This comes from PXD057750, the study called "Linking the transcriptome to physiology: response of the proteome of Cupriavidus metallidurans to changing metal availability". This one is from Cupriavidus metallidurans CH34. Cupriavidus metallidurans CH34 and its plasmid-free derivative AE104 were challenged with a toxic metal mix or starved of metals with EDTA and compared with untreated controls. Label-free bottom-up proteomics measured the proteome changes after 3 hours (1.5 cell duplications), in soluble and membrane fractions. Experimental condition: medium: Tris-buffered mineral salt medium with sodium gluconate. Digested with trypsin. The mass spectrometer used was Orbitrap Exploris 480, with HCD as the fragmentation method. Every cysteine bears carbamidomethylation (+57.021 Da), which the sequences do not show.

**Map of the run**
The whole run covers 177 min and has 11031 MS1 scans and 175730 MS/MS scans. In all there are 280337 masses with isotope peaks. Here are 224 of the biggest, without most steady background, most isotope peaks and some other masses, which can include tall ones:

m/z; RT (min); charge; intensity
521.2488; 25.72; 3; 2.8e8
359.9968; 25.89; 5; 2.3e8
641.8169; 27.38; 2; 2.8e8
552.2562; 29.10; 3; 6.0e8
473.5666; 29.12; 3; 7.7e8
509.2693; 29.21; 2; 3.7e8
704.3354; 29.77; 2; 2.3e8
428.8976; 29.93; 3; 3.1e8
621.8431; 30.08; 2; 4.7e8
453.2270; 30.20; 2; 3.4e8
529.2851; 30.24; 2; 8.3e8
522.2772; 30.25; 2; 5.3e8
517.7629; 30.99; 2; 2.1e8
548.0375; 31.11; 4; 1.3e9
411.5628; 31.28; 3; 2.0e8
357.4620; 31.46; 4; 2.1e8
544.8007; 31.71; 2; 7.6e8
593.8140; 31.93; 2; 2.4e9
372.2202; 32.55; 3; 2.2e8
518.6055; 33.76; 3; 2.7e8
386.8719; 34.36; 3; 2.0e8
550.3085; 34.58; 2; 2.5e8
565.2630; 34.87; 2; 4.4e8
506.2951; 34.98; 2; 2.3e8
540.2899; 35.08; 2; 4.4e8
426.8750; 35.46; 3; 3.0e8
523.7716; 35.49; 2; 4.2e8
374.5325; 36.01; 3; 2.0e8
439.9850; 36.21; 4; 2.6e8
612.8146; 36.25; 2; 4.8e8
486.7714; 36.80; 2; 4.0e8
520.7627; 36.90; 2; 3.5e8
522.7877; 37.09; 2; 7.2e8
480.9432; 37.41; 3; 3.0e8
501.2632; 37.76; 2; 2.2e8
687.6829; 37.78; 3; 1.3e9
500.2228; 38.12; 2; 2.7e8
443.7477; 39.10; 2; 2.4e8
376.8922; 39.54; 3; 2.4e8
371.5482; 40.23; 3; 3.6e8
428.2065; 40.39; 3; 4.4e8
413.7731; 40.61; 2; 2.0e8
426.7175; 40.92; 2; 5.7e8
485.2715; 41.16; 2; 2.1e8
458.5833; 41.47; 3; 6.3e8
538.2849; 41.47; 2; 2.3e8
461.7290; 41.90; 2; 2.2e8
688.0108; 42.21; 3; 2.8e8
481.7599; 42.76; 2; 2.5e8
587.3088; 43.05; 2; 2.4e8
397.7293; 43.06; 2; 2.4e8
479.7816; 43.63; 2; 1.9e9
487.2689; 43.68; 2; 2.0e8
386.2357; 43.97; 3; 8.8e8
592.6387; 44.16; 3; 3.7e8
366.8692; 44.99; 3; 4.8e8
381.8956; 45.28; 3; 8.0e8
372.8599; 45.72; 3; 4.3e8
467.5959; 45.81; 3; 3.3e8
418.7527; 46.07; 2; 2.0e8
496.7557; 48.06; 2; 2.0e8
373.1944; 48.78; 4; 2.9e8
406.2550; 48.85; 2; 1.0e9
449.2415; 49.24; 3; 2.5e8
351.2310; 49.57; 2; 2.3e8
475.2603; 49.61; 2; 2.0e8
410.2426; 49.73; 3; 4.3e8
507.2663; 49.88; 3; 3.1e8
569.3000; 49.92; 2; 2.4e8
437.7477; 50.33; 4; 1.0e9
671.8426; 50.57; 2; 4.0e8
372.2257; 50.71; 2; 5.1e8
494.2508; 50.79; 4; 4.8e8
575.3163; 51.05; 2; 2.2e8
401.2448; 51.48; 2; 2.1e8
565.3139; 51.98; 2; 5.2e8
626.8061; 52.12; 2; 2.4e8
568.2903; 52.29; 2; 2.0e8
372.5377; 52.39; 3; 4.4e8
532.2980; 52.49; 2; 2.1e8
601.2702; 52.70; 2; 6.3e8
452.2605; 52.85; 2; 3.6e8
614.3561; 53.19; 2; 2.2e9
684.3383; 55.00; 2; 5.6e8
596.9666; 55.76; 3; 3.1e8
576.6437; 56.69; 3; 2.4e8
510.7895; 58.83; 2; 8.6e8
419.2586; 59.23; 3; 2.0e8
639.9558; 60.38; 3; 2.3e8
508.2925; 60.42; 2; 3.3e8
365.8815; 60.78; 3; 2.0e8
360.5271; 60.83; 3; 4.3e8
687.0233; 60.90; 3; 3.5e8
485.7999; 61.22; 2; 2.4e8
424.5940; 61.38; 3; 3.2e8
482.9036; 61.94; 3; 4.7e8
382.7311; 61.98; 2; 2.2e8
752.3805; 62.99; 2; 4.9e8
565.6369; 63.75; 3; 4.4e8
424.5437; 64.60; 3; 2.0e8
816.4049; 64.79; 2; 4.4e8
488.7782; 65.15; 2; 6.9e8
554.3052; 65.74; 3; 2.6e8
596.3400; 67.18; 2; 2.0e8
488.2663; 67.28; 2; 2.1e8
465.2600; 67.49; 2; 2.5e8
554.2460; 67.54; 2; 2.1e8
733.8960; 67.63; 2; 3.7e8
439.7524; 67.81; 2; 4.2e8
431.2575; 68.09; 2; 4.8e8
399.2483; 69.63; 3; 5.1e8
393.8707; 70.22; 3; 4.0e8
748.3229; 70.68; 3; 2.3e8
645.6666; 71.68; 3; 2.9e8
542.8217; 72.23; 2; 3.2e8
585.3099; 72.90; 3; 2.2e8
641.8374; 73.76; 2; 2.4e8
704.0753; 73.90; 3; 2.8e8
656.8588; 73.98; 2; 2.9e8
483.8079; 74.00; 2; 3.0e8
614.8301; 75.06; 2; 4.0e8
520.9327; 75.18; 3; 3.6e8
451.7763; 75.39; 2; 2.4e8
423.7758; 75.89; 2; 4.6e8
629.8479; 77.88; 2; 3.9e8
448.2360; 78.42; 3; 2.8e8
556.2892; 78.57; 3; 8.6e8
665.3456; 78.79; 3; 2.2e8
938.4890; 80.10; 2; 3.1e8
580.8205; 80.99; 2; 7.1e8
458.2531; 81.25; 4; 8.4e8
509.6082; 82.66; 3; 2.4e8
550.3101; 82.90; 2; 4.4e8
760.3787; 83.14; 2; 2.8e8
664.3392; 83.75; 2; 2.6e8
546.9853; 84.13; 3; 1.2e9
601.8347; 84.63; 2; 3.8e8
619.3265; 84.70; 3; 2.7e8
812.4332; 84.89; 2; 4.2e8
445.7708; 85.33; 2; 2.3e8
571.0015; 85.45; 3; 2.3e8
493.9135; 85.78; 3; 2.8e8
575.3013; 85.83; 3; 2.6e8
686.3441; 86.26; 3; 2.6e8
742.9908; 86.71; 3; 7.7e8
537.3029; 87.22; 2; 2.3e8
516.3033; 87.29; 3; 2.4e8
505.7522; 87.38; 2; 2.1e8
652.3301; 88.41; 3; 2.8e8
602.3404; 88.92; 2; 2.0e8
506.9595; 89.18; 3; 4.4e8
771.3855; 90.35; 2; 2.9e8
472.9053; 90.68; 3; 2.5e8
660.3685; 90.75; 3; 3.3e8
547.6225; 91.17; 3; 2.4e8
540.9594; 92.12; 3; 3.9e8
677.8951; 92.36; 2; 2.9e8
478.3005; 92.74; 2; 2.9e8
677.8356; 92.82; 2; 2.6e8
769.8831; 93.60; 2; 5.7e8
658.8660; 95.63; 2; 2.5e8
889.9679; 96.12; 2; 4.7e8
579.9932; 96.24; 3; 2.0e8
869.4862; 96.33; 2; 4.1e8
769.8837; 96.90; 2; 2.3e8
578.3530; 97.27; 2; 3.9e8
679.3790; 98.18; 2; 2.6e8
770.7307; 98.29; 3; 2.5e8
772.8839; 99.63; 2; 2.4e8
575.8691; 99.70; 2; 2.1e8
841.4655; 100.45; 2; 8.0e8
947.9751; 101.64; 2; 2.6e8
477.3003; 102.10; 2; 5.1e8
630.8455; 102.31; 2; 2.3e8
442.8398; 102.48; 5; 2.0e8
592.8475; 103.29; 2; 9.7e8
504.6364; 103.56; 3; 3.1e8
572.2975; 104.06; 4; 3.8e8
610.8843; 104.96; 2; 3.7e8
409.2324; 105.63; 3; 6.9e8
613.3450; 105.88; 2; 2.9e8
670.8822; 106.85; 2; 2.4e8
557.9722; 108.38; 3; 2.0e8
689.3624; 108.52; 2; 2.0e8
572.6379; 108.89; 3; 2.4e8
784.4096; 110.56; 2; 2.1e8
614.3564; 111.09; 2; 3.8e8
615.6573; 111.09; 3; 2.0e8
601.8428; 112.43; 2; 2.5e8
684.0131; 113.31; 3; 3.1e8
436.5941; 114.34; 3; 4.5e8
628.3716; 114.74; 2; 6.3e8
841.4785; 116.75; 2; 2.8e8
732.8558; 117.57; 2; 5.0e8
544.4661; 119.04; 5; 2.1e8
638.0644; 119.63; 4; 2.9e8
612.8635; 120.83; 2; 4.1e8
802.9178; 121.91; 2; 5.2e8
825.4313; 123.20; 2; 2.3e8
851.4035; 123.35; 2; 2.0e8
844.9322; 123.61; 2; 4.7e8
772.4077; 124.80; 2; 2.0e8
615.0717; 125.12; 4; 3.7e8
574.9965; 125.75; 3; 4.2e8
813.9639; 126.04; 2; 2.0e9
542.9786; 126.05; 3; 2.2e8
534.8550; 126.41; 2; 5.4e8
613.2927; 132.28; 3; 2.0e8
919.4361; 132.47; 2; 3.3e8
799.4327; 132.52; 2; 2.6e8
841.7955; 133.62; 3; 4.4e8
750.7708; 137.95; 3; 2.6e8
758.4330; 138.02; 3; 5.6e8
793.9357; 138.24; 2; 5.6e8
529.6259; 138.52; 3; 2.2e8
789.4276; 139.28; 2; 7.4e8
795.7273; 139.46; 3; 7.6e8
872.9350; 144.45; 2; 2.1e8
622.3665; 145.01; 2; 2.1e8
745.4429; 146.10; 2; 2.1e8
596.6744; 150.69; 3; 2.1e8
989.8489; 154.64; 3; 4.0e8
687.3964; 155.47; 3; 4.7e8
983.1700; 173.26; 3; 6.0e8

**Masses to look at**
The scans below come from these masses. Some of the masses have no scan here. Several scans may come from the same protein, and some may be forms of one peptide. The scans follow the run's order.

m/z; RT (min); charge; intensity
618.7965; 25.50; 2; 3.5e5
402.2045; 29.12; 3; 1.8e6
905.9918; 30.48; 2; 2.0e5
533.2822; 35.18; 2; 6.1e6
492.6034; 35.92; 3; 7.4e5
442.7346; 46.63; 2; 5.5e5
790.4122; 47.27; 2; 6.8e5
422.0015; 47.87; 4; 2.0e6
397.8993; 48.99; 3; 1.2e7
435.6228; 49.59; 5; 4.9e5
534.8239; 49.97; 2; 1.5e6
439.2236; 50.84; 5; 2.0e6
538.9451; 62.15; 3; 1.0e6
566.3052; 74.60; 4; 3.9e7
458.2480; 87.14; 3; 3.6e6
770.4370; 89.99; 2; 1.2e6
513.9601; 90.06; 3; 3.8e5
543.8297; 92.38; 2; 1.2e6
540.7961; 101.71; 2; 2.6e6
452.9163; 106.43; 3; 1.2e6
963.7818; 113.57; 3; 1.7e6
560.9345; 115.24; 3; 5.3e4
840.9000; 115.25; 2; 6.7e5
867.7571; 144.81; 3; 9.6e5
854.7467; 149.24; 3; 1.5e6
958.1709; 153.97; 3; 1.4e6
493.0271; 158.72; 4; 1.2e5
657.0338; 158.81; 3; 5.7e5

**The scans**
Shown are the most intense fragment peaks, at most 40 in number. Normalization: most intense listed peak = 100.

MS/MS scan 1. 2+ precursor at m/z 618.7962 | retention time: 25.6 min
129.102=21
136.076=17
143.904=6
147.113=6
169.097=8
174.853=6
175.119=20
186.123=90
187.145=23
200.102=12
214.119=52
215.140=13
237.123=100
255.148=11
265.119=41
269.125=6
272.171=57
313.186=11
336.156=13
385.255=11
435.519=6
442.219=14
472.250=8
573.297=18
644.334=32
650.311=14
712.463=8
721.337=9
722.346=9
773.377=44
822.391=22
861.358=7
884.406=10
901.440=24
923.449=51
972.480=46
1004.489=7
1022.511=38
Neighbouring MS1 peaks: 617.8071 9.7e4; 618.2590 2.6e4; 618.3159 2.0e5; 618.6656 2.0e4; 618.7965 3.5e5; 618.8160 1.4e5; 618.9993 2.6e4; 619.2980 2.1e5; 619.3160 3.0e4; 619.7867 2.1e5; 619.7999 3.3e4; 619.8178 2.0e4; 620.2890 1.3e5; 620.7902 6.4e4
Best candidate: TYAQEATAEPR
Probability correct: 0.99
What each peak is:
Y immonium: 136.076
y1: 175.119
int. AQ: 200.102
a2: 237.123
y2-NH3: 255.148
b2: 265.119
y2: 272.171
b3: 336.156
y8-H2O²⁺: 442.219
y4: 472.250
y5: 573.297
y6: 644.334
y7: 773.377
y8-NH3: 884.406
y8: 901.440
y9: 972.480
Likely also present: NVVTTAGTTSER, charge 2, m/z 618.31; its peaks: b2 214.119, b3 313.186, y6 650.311, y8 822.391, y10 1022.511

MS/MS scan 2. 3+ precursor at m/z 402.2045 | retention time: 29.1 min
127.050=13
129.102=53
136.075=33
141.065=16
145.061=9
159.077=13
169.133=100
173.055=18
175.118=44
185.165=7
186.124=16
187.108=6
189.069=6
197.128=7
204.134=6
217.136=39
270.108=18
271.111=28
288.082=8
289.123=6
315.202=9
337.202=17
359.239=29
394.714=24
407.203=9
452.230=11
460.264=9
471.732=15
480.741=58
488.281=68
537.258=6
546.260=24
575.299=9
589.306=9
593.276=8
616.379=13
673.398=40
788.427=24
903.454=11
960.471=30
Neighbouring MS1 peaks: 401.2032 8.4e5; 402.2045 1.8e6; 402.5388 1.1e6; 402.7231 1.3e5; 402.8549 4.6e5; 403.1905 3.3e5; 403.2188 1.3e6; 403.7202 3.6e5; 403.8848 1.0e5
Best candidate: LMGDDGKEAIR
Probability correct: 0.99
What each peak is:
int. GD-CO: 145.061
int. GD: 173.055
y1: 175.118
int. GK: 186.124
int. MG: 189.069
a2: 217.136
int. GDD: 288.082
y6²⁺: 337.202
y3: 359.239
y7²⁺: 394.714
y8²⁺: 452.230
y9-H2O²⁺: 471.732
y9²⁺: 480.741
y4: 488.281
y10-H2O²⁺: 537.258
y10²⁺: 546.260
y5: 616.379
y6: 673.398
y7: 788.427
y8: 903.454
y9: 960.471

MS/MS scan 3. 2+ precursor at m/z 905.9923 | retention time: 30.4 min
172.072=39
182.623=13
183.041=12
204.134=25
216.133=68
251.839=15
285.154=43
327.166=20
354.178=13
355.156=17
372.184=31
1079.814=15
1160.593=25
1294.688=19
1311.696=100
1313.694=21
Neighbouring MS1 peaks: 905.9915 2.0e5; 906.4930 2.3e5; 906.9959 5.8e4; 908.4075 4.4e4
Best candidate: GNLSKPALAQTQAQAQGK
Probability correct: 0.90
What each peak is:
b2: 172.072
y2: 204.134
int. SK: 216.133
b3: 285.154
b4-H2O: 354.178
b4-NH3: 355.156
b4: 372.184
y13: 1311.696

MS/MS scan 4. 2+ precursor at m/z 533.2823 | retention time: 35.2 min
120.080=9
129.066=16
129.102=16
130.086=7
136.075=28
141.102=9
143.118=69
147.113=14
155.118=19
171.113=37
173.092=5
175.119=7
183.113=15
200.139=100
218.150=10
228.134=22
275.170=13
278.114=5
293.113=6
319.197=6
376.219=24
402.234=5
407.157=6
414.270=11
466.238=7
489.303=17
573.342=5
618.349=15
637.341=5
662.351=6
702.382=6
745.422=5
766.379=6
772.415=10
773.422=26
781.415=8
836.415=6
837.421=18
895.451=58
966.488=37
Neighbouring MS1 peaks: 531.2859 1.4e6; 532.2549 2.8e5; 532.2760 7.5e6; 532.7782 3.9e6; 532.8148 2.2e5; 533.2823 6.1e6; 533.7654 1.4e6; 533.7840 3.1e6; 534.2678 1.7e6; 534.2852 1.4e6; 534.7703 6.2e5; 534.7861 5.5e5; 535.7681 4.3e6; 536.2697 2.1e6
Best candidate: VAGGYELTGAK
Probability correct: 0.99
What each peak is:
int. AG: 129.066
y1-H2O: 129.102
y1-NH3: 130.086
Y immonium: 136.075
a2: 143.118
y1: 147.113
b2: 171.113
a3: 200.139
y2: 218.150
b3: 228.134
y3: 275.170
int. GGY: 278.114
int. YE: 293.113
y4: 376.219
int. GGYE: 407.157
y5: 489.303
y6: 618.349
y7: 781.415
y9: 895.451
y10: 966.488

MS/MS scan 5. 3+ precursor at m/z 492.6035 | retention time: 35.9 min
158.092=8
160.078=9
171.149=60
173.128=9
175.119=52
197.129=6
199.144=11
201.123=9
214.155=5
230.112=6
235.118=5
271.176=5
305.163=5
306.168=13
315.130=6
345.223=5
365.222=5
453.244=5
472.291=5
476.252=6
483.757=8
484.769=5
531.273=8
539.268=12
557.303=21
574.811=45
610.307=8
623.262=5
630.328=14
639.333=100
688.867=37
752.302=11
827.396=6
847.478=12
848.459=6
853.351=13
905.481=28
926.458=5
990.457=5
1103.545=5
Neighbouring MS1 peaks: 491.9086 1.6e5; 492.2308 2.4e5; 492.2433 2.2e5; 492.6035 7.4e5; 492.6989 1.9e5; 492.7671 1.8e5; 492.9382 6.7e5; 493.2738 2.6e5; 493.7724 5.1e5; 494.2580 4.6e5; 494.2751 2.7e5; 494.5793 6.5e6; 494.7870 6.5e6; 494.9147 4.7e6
Best candidate: VVESRPNSGVYLR
Probability correct: 0.99
What each peak is:
y1-NH3: 158.092
a2: 171.149
y1: 175.119
b2: 199.144
y2-NH3: 271.176
y8²⁺: 453.244
y10²⁺: 574.811
y11-H2O²⁺: 630.328
y11²⁺: 639.333
y12²⁺: 688.867
y8: 905.481

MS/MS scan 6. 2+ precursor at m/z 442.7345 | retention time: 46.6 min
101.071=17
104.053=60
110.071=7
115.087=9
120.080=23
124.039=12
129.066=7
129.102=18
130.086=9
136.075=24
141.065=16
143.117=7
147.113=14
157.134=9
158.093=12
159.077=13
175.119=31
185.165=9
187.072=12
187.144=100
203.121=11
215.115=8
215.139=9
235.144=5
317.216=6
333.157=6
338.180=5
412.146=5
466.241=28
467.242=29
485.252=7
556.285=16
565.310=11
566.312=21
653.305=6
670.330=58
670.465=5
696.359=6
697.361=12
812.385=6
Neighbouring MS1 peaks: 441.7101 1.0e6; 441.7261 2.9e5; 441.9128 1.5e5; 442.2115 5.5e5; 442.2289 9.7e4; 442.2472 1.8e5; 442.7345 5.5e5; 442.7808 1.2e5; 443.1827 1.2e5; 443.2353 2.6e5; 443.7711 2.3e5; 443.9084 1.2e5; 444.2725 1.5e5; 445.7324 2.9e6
Best candidate: TLNAFYR
Probability correct: 0.99
What each peak is:
F immonium: 120.080
Y immonium: 136.075
y1-NH3: 158.093
y1: 175.119
a2: 187.144
b2: 215.139
int. NAF: 333.157
y2: 338.180
y3-H2O: 467.242
y3: 485.252
y4: 556.285
y5-NH3: 653.305
y5: 670.330

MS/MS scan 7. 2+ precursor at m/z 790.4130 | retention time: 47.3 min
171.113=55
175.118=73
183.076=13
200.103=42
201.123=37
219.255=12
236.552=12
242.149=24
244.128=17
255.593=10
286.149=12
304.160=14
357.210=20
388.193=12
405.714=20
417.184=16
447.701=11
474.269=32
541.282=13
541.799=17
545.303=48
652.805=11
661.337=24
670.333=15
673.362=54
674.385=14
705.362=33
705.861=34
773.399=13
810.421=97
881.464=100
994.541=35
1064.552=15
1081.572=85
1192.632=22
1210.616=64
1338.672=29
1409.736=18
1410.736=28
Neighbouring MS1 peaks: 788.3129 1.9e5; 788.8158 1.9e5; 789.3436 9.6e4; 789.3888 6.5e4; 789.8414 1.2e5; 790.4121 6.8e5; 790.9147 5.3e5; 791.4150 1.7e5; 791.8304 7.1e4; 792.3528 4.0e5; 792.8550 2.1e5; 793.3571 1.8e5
Best candidate: GIAQESLAHQAGIER
Probability correct: 0.99
What each peak is:
b2: 171.113
y1: 175.118
int. AQ: 200.103
int. SL: 201.123
b3: 242.149
y2-H2O: 286.149
y2: 304.160
y7²⁺: 405.714
y4: 474.269
y10²⁺: 541.282
y5: 545.303
y12-NH3²⁺: 661.337
y6: 673.362
y13²⁺: 705.362
y13²⁺ isotope: 705.861
y7: 810.421
y8: 881.464
y9: 994.541
y10-NH3: 1064.552
y10: 1081.572
y11: 1210.616
y12: 1338.672

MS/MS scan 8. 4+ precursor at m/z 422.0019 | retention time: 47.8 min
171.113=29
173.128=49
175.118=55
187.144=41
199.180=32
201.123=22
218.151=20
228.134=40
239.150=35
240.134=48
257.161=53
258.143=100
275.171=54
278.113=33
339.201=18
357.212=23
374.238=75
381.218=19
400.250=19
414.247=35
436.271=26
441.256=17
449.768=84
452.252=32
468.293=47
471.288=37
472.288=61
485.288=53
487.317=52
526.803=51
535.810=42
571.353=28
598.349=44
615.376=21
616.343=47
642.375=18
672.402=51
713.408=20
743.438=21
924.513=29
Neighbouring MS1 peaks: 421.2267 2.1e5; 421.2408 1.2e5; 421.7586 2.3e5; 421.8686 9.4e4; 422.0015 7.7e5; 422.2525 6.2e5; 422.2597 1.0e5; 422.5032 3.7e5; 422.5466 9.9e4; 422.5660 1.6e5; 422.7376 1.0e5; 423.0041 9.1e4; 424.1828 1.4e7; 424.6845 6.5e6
Best candidate: KQFGRPLAATQLVQK
Probability correct: 0.99
What each peak is:
int. VQ: 228.134
b2-H2O: 239.150
b2-NH3: 240.134
b2: 257.161
y2-NH3: 258.143
y2: 275.171
y3-NH3: 357.212
y3: 374.238
b7²⁺: 414.247
b8-NH3²⁺: 441.256
b8²⁺: 449.768
b9²⁺: 485.288
y4: 487.317
b10-H2O²⁺: 526.803
b10²⁺: 535.810
y5-NH3: 598.349
y5: 615.376

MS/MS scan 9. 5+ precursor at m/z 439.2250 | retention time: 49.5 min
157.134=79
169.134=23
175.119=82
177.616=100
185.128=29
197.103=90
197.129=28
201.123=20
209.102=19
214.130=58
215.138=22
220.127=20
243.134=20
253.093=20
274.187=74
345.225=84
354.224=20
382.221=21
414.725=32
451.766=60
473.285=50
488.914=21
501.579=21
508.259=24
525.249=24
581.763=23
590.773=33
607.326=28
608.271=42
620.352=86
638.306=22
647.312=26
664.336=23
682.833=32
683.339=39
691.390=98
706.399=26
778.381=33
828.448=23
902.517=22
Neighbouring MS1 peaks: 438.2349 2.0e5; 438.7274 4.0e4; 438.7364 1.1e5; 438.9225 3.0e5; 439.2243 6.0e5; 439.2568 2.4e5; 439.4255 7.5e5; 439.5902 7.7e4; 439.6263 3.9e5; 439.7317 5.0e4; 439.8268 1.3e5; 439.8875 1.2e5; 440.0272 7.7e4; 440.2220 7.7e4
Best candidate: GRPAGSTTHDAELAHAFGAAVR
Probability correct: 0.99
What each peak is:
int. LA-CO: 157.134
y1: 175.119
int. LA: 185.128
b2-NH3: 197.103
int. AH: 209.102
b2: 214.130
int. EL-CO: 215.138
b5²⁺: 220.127
int. EL: 243.134
int. HD: 253.093
y2: 274.187
y3: 345.225
a4: 354.224
b4: 382.221
y8²⁺: 414.725
y5: 473.285
y14³⁺: 488.914
b6-H2O: 508.259
b12-H2O²⁺: 581.763
b12²⁺: 590.773
y6: 620.352
b13-H2O²⁺: 638.306
b13²⁺: 647.312
y13²⁺: 664.336
b14²⁺: 682.833
b14²⁺ isotope: 683.339
y7: 691.390
y8: 828.448

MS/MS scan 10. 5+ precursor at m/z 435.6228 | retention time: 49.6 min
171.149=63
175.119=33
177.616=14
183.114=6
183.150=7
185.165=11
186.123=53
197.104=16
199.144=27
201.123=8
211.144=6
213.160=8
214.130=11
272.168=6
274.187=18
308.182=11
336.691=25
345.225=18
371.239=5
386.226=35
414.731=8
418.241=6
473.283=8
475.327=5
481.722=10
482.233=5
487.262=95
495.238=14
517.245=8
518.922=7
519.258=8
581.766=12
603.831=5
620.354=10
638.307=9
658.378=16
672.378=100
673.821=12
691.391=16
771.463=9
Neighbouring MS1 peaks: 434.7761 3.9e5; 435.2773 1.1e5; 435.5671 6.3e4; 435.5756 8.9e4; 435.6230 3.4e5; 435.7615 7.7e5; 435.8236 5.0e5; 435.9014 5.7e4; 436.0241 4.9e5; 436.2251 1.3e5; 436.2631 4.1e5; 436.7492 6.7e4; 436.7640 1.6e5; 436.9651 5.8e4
Best candidate: GRPAGST(-h2o)THDAELAHAFGAAVR
Probability correct: 0.25
Alternatives: GRPAGSTT(-h2o)HDAELAHAFGAAVR - 0.25; GRPAGSTTHD(-h2o)AELAHAFGAAVR - 0.15; GRPAGS(-h2o)TTHDAELAHAFGAAVR - 0.15
What each peak is (top candidate):
y1: 175.119
b2-NH3: 197.104
b2: 214.130
y2: 274.187
y3: 345.225
y8²⁺: 414.731
y5: 473.283
b10²⁺: 481.722
b15³⁺: 495.238
b11²⁺: 517.245
b16³⁺: 518.922
b16³⁺ isotope: 519.258
b12²⁺: 581.766
y6: 620.354
b13²⁺: 638.307
b14²⁺: 673.821
y7: 691.391

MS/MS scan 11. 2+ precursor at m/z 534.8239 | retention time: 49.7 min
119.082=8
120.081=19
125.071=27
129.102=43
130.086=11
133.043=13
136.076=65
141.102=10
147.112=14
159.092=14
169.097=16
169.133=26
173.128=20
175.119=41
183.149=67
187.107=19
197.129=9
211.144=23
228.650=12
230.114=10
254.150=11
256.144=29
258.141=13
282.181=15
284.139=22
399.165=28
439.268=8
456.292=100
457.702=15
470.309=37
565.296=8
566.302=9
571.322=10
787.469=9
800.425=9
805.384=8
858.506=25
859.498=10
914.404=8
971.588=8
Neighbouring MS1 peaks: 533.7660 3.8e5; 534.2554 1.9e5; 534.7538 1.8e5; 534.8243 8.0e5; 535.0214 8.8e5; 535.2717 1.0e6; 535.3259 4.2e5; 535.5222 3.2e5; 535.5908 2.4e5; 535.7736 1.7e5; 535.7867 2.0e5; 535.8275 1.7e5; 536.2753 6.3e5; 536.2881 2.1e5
Best candidate: PLAATQLVQK
Probability correct: 0.85
What each peak is:
y1-H2O: 129.102
y1-NH3: 130.086
y1: 147.112
a2: 183.149
b2: 211.144
y2-NH3: 258.141
b3: 282.181
b6-NH3: 565.296
y7: 787.469
y8: 858.506
y9: 971.588

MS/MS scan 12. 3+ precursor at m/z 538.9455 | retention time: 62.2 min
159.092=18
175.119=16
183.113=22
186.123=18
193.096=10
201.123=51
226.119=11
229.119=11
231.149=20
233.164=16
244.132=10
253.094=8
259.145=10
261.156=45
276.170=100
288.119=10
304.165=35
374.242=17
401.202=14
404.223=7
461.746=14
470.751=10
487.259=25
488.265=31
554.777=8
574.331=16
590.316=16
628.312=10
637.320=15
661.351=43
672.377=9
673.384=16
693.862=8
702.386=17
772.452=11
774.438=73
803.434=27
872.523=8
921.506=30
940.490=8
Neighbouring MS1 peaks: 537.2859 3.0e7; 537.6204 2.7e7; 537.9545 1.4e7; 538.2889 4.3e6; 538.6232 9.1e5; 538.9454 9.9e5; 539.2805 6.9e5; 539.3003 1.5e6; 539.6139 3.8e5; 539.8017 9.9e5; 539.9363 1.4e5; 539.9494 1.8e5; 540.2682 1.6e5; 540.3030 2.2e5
Best candidate: EVLFADHTQGLASAR
Probability correct: 0.99
What each peak is:
y1: 175.119
a2: 201.123
b2: 229.119
y4: 404.223
y9-H2O²⁺: 461.746
y9²⁺: 470.751
y11-H2O²⁺: 554.777
y6: 574.331
y12-H2O²⁺: 628.312
y12²⁺: 637.320
y13²⁺: 693.862
y7: 702.386
y8: 803.434
y9: 940.490

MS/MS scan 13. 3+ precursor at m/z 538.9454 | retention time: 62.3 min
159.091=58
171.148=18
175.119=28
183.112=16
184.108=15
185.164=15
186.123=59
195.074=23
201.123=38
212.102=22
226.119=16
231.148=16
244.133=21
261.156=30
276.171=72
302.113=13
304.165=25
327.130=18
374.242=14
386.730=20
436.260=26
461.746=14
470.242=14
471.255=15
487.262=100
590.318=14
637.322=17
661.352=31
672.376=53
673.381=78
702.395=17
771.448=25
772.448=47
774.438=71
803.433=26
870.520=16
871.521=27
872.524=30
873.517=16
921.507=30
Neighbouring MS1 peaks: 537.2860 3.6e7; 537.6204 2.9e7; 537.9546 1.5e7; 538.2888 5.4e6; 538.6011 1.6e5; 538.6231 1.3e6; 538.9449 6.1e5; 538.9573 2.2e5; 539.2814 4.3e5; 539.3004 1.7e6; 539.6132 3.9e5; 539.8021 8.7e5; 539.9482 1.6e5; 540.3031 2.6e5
Same precursor as scan 12 and at about the same time. Recurring here: that scan's y1, y7, y8 and y12²⁺.
Best candidate: EVLFADHTQGLASAR
Probability correct: 0.90
What each peak is:
y1: 175.119
a2: 201.123
y9-H2O²⁺: 461.746
b4-H2O: 471.255
y12²⁺: 637.322
y7: 702.395
y8: 803.433

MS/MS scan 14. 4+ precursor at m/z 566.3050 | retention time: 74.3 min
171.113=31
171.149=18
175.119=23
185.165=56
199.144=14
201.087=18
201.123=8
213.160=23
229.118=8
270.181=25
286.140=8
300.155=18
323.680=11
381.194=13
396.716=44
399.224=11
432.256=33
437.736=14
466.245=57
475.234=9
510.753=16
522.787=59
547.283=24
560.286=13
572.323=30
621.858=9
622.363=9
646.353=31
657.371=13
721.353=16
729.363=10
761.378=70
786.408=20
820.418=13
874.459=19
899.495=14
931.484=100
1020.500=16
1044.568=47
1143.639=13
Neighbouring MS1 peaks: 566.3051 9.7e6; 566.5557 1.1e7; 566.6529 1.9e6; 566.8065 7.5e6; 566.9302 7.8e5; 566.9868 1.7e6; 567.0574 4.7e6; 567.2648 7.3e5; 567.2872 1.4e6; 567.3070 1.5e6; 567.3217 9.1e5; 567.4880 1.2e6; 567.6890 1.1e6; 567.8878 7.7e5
Best candidate: unassigned

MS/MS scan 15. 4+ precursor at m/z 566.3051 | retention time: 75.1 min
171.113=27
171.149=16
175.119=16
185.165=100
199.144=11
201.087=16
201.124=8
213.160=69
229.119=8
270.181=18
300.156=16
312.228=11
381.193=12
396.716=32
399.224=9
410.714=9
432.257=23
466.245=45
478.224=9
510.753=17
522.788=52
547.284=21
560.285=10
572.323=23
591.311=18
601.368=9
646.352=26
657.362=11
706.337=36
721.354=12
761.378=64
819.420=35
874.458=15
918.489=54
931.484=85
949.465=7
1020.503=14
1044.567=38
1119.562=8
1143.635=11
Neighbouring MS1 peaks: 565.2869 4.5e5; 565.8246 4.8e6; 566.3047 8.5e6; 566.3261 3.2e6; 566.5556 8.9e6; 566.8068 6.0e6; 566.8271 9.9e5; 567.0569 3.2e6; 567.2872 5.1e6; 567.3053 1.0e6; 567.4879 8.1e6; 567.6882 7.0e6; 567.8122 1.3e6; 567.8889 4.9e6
Best candidate: no confident match

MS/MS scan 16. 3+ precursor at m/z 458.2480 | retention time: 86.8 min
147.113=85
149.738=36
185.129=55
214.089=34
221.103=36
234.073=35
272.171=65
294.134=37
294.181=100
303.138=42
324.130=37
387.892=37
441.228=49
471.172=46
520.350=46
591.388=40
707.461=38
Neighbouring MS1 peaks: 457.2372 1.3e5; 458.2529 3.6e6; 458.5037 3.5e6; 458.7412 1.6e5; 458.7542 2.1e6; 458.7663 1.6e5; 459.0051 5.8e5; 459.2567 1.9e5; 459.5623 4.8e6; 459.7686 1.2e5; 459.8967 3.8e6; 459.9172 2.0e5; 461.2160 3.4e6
Best candidate: GEHM(ox)PTLAIIFK
Probability correct: 0.99
What each peak is:
y1: 147.113
int. LA: 185.129
y2: 294.181
b3: 324.130
y4: 520.350
y5: 591.388

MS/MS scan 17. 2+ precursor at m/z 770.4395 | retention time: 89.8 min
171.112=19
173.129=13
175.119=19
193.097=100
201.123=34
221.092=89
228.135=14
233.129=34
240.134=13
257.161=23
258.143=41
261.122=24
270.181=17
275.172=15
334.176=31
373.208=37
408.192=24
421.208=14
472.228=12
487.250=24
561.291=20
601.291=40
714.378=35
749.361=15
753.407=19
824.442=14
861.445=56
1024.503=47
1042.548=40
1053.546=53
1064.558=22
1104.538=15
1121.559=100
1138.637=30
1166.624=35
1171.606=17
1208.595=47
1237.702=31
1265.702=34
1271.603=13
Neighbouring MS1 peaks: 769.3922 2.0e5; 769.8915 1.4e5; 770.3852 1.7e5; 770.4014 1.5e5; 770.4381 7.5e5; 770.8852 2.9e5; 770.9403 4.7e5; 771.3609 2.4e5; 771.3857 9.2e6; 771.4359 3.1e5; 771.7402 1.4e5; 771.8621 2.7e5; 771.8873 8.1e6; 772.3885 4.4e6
Best candidate: (pyro)-QFGRPLAATQLVQK
Probability correct: 0.90
What each peak is:
y2-H2O: 257.161
y2-NH3: 258.143
y2: 275.172
b4: 472.228
b7: 753.407
b8: 824.442
b10: 1053.546
a11: 1138.637
b11: 1166.624
a12: 1237.702
b12: 1265.702
Likely also present: GYLSPYFINNPEK, charge 2, m/z 771.39; its peaks: b2 221.092, b3 334.176, y3 373.208, b4 421.208, y4 487.250, y5 601.291, y6 714.378, y7 861.445, y9 1121.559, y10 1208.595

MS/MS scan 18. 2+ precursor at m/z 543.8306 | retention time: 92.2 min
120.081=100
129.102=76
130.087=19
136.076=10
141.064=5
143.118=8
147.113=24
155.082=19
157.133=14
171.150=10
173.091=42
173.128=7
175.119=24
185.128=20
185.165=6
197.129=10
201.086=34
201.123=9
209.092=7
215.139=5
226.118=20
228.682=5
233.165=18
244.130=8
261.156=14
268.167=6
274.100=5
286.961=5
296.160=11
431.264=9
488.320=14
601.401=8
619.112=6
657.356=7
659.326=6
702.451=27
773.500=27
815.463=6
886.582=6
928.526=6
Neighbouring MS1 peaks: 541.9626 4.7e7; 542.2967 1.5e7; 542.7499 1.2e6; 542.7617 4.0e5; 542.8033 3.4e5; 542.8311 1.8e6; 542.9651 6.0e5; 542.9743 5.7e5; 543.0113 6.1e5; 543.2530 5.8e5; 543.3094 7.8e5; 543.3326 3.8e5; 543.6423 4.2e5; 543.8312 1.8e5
Best candidate: EALATLVTLR
Probability correct: 0.99
What each peak is:
a2: 173.091
y1: 175.119
b2: 201.086
b3-H2O: 296.160
y4: 488.320
y5: 601.401
y6: 702.451
y7: 773.500
y8: 886.582

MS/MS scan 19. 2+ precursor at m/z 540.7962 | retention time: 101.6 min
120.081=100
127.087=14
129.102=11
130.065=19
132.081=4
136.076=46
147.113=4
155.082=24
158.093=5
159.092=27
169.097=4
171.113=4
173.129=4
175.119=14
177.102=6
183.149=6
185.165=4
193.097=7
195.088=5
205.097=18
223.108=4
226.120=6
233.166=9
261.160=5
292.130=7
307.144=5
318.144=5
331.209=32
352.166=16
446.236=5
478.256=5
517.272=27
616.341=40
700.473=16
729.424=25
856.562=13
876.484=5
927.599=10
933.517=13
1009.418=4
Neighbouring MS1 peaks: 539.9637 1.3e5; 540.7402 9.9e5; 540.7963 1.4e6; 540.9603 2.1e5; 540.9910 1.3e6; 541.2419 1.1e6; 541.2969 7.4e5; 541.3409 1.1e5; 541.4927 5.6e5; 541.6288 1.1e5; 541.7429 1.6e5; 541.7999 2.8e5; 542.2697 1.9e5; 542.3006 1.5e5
Best candidate: FGFLVADVGR
Probability correct: 0.99
What each peak is:
F immonium: 120.081
y1-NH3: 158.093
int. VA: 171.113
y1: 175.119
a2: 177.102
b2: 205.097
int. FL-CO: 233.166
int. FL: 261.160
y3: 331.209
b3: 352.166
y4: 446.236
y5: 517.272
y6: 616.341
y7: 729.424
y9: 933.517

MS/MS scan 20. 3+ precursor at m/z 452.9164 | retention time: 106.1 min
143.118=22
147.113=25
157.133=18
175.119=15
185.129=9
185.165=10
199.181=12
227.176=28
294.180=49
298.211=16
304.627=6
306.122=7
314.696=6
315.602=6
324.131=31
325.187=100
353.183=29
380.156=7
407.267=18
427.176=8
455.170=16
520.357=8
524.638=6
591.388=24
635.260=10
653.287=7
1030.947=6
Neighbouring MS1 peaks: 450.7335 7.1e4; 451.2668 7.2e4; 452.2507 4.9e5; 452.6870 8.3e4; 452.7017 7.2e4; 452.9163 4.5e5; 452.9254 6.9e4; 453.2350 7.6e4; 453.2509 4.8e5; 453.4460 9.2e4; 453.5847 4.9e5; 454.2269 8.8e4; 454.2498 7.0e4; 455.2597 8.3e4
Relative to scan 16, the neutral mass is about 15.99 Da lighter. Recurring here: that scan's b3, y1, y2 and y5.
Best candidate: GEHMPTLAIIFK
Probability correct: 0.99
What each peak is:
y1: 147.113
y2: 294.180
int. LAI: 298.211
b3-H2O: 306.122
b3: 324.131
y3: 407.267
a4: 427.176
b4: 455.170
y5: 591.388
b6-H2O: 635.260

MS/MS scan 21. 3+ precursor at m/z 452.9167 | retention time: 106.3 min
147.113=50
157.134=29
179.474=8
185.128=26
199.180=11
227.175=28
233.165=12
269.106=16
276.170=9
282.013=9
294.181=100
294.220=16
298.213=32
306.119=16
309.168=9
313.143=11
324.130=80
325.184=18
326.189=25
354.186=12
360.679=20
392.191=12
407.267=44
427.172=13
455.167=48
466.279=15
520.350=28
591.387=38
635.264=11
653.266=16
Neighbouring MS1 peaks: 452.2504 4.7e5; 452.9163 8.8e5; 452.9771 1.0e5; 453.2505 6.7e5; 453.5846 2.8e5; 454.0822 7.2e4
Same precursor as scan 20 and at about the same time. Shared peaks include that scan's b3, b4, y1, y2, y3 and y5.
Best candidate: GEHMPTLAIIFK
Probability correct: 0.99
What each peak is:
y1: 147.113
int. LA-CO: 157.134
int. LA: 185.128
int. II-CO: 199.180
int. II: 227.175
int. HM: 269.106
y2-H2O: 276.170
y2: 294.181
int. LAI: 298.213
b3-H2O: 306.119
b3: 324.130
y3: 407.267
b4: 455.167
y4: 520.350
y5: 591.387
b6-H2O: 635.264
b6: 653.266

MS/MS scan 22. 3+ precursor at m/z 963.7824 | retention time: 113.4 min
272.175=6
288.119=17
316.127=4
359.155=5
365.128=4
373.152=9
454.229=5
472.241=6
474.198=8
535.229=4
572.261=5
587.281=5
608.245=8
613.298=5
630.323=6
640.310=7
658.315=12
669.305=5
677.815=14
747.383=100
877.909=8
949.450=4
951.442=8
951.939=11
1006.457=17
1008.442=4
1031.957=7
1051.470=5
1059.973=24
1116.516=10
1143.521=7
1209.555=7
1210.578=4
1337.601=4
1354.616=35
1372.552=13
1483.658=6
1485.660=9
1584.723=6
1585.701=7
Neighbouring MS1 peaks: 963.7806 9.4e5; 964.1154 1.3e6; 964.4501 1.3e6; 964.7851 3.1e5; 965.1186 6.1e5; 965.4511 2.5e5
Best candidate: LATGEWIGCFGLTEPNHGSDPGSMVTR
Probability correct: 0.90
What each peak is:
int. TGE: 288.119
int. EW: 316.127
int. ATGE: 359.155
int. GCF: 365.128
int. GEW: 373.152
b5-H2O: 454.229
b5: 472.241
int. TGEW: 474.198
y11²⁺: 572.261
int. PNHGSD: 608.245
a6: 630.323
b6-H2O: 640.310
b6: 658.315
y13-NH3²⁺: 669.305
y13²⁺: 677.815
y7: 747.383
y17²⁺: 877.909
y9: 949.450
y18²⁺: 951.442
y18²⁺ isotope: 951.939
y10: 1006.457
y20-NH3²⁺: 1051.470
y20²⁺: 1059.973
y21²⁺: 1116.516
y11: 1143.521
y22²⁺: 1209.555
y13-NH3: 1337.601
y13: 1354.616
y14: 1483.658
y15: 1584.723

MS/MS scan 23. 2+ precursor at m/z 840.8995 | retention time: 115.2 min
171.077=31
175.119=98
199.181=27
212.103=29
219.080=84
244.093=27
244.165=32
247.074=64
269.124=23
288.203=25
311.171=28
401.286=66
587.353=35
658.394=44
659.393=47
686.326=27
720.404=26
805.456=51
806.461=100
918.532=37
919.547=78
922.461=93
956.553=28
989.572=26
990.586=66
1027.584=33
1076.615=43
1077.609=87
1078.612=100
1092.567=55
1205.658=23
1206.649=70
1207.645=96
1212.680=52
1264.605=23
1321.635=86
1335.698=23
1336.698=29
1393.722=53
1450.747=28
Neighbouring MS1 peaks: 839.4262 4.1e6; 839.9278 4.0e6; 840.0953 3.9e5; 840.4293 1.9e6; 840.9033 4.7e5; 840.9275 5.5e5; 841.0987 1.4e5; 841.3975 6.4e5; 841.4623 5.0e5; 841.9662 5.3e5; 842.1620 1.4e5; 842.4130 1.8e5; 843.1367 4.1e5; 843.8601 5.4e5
Best candidate: DMLGGN(deam)GISDEFGVIR
Probability correct: 0.98
What each peak is:
y1: 175.119
a2: 219.080
b2: 247.074
y2: 288.203
y6: 720.404
y8: 922.461
y10: 1092.567
y12: 1264.605
y13: 1321.635

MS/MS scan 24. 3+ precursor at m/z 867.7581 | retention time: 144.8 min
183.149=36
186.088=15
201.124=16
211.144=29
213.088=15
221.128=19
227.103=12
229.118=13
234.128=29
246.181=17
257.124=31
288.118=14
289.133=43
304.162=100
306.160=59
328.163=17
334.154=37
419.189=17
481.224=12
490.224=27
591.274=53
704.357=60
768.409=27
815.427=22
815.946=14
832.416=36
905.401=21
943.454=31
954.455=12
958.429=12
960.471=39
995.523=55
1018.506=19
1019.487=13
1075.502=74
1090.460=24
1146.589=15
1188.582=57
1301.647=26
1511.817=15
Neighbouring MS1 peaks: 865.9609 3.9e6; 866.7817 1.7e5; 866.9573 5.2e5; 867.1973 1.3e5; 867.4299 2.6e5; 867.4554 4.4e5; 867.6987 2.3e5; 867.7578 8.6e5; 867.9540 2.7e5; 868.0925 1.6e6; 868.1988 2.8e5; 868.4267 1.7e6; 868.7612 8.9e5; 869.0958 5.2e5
Best candidate: AANAEFNWADPLLLDQQLTADER
Probability correct: 0.99
What each peak is:
int. PL-CO: 183.149
int. AN: 186.088
int. LD-CO: 201.124
int. PL: 211.144
int. DP: 213.088
int. LD: 229.118
b3: 257.124
int. TAD: 288.118
y2: 304.162
b4: 328.163
y3: 419.189
y4: 490.224
y5: 591.274
y6: 704.357
y7: 832.416
y8-NH3: 943.454
y8: 960.471
y9: 1075.502
b10: 1090.460
y10: 1188.582
y13: 1511.817

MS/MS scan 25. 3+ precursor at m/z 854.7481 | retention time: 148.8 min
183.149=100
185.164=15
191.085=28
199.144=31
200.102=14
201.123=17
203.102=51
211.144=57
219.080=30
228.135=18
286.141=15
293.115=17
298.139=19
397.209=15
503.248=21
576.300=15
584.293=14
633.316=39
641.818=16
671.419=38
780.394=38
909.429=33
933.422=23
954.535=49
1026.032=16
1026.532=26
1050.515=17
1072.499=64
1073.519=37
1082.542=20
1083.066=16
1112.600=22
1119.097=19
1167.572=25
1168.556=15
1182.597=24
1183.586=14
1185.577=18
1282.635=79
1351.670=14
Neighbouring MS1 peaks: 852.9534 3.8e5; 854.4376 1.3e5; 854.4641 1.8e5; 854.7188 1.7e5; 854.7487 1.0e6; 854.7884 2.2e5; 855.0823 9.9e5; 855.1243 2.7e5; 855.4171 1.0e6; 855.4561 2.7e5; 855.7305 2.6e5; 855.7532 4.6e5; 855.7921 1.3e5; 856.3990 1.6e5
Best candidate: SMMSVQSSLVMVPIYEFGTEAQK
Probability correct: 0.90
What each peak is:
a2: 191.085
b2: 219.080
int. PIYE: 503.248
y5: 576.300
y10-H2O²⁺: 584.293
y6: 633.316
y11²⁺: 641.818
y7: 780.394
y8: 909.429
b9-H2O: 933.422
b10: 1050.515
y9: 1072.499
y10-H2O: 1167.572
y10-NH3: 1168.556
y10: 1185.577
y11: 1282.635

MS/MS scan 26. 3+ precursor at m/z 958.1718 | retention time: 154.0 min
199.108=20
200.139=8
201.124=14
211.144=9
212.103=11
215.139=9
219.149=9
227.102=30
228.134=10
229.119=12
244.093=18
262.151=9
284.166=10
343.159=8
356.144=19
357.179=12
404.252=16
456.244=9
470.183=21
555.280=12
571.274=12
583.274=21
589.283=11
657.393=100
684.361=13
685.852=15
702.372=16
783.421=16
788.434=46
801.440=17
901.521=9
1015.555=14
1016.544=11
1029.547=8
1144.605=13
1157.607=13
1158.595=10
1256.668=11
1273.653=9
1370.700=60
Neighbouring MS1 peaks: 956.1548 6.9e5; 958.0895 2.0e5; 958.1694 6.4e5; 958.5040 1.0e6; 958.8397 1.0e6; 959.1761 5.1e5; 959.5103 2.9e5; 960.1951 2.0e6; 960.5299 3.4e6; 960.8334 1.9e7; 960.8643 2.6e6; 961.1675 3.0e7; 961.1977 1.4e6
Best candidate: TSITGEIVLDQVFVPEENIMPGVSGLK
Probability correct: 0.99
What each peak is:
int. PE-CO: 199.108
int. QV-CO: 200.139
int. SI: 201.124
int. IT: 215.139
int. PE: 227.102
int. QV: 228.134
int. LD: 229.119
int. DQ: 244.093
int. DQV: 343.159
int. PEE: 356.144
int. LDQ: 357.179
y4: 404.252
int. VLDQ: 456.244
b6-H2O: 571.274
int. PEENI: 583.274
b6: 589.283
y7: 657.393
b7-H2O: 684.361
y13²⁺: 685.852
b7: 702.372
b8-H2O: 783.421
y8: 788.434
b8: 801.440
y9: 901.521
y10: 1015.555
b10: 1029.547
y11: 1144.605
b11: 1157.607
b12: 1256.668
y12: 1273.653
y13: 1370.700

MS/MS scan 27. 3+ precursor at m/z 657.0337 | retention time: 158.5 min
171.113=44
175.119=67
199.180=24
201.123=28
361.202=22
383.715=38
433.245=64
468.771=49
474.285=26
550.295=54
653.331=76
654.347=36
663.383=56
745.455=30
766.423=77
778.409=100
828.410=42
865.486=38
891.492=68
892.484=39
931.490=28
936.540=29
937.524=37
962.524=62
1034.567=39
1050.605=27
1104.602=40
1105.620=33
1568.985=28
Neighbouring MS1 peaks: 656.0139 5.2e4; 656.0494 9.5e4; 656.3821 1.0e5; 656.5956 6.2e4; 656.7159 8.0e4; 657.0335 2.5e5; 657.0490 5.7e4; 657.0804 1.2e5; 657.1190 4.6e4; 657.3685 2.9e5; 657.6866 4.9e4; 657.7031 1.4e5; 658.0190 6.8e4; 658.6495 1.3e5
Best candidate: AARPQELVAAALDLFVER
Probability correct: 0.99
What each peak is:
int. VA: 171.113
y1: 175.119
b7²⁺: 383.715
b8²⁺: 433.245
b9²⁺: 468.771
y4: 550.295
b6: 653.331
y5: 663.383
b7: 766.423
y6: 778.409
b8: 865.486
y7: 891.492
b9: 936.540
y8: 962.524
y10: 1104.602

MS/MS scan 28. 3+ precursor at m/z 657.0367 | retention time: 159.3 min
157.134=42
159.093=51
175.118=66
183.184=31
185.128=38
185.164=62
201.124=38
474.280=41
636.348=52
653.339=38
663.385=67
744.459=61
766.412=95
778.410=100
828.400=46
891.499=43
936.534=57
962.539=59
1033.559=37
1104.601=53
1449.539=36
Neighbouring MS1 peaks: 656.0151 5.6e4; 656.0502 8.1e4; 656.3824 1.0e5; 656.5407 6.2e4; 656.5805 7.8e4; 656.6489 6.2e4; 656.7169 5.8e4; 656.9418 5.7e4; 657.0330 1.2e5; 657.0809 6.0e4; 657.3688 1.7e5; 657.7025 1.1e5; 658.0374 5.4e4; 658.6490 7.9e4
The same precursor as scan 27. Recurring here: that scan's b7, b9, y1, y5, y6, y7, y8 and y10.
Best candidate: AARPQELVAAALDLFVER
Probability correct: 0.99
What each peak is:
int. AL-CO: 157.134
y1: 175.118
int. AL: 185.128
b6: 653.339
y5: 663.385
b7: 766.412
y6: 778.410
y7: 891.499
b9: 936.534
y8: 962.539
y9: 1033.559
y10: 1104.601

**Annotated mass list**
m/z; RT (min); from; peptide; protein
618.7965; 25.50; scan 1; TYAQEATAEPR; Transcriptional regulator, GntR family (Q1LBR7)
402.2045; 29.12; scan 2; LMGDDGKEAIR; gcdH
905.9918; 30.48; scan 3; GNLSKPALAQTQAQAQGK; Transcriptional regulatory protein, MarR family (Q1LMW8)
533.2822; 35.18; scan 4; VAGGYELTGAK; gcdH
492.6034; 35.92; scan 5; VVESRPNSGVYLR; Transcriptional regulator, GntR family (Q1LBR7)
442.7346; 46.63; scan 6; TLNAFYR; Transcriptional regulator, GntR family (Q1LBR7)
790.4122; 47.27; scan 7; GIAQESLAHQAGIER; ydcN
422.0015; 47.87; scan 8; KQFGRPLAATQLVQK; gcdH
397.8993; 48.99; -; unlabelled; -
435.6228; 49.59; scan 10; GRPAGST(-h2o)THDAELAHAFGAAVR (site uncertain); ydcN
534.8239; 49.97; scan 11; PLAATQLVQK; gcdH
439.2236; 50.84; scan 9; GRPAGSTTHDAELAHAFGAAVR; ydcN
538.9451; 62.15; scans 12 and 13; EVLFADHTQGLASAR; Transcriptional regulator, GntR family (Q1LBR7)
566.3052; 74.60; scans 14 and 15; unlabelled; -
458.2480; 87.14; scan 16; GEHM(ox)PTLAIIFK; ydcN
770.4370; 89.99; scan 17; (pyro)-QFGRPLAATQLVQK; gcdH
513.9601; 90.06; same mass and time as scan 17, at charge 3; (pyro)-QFGRPLAATQLVQK; gcdH
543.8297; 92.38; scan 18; EALATLVTLR; Transcriptional regulator, GntR family (Q1LBR7)
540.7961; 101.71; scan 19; FGFLVADVGR; Transcriptional regulatory protein, MarR family (Q1LMW8)
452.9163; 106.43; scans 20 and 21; GEHMPTLAIIFK; ydcN
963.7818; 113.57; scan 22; LATGEWIGCFGLTEPNHGSDPGSMVTR; gcdH
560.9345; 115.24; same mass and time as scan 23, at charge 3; DMLGGN(deam)GISDEFGVIR; gcdH
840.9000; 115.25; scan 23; DMLGGN(deam)GISDEFGVIR; gcdH
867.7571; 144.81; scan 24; AANAEFNWADPLLLDQQLTADER; gcdH
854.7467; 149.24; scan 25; SMMSVQSSLVMVPIYEFGTEAQK; gcdH
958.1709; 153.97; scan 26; TSITGEIVLDQVFVPEENIMPGVSGLK; gcdH
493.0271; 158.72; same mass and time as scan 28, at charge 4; AARPQELVAAALDLFVER; Transcriptional regulator, TetR/AcrR-family (Q1LJU5)
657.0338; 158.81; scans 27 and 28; AARPQELVAAALDLFVER; Transcriptional regulator, TetR/AcrR-family (Q1LJU5)

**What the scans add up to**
- Scans 1, 5, 6, 12, 13 and 18: 5 peptides of Transcriptional regulator, GntR family (Rmet_5550, Q1LBR7). These scans cover residues 2-12, 57-79, 175-181 and 188-202 of its 240 residues.
- Scans 2, 4, 8, 11, 17, 22, 23, 24, 25 and 26: 10 peptides of glutaryl-CoA dehydrogenase (ETF) (gcdH, Q1LJZ8). These scans cover residues 2-24, 99-121, 128-154, 158-168, 186-196, 220-246, 282-296 and 349-364 of its 397 residues.
- Scans 3 and 19: 2 peptides of Transcriptional regulatory protein, MarR family (Rmet_1625, Q1LMW8). These scans cover residues 9-18 and 139-156 of its 156 residues.
- Scans 7, 9, 10, 16, 20 and 21: 3 peptides of DNA-binding transcriptional regulator (ydcN, Q1LNB2). These scans cover residues 9-30, 37-51 and 60-71 of its 97 residues.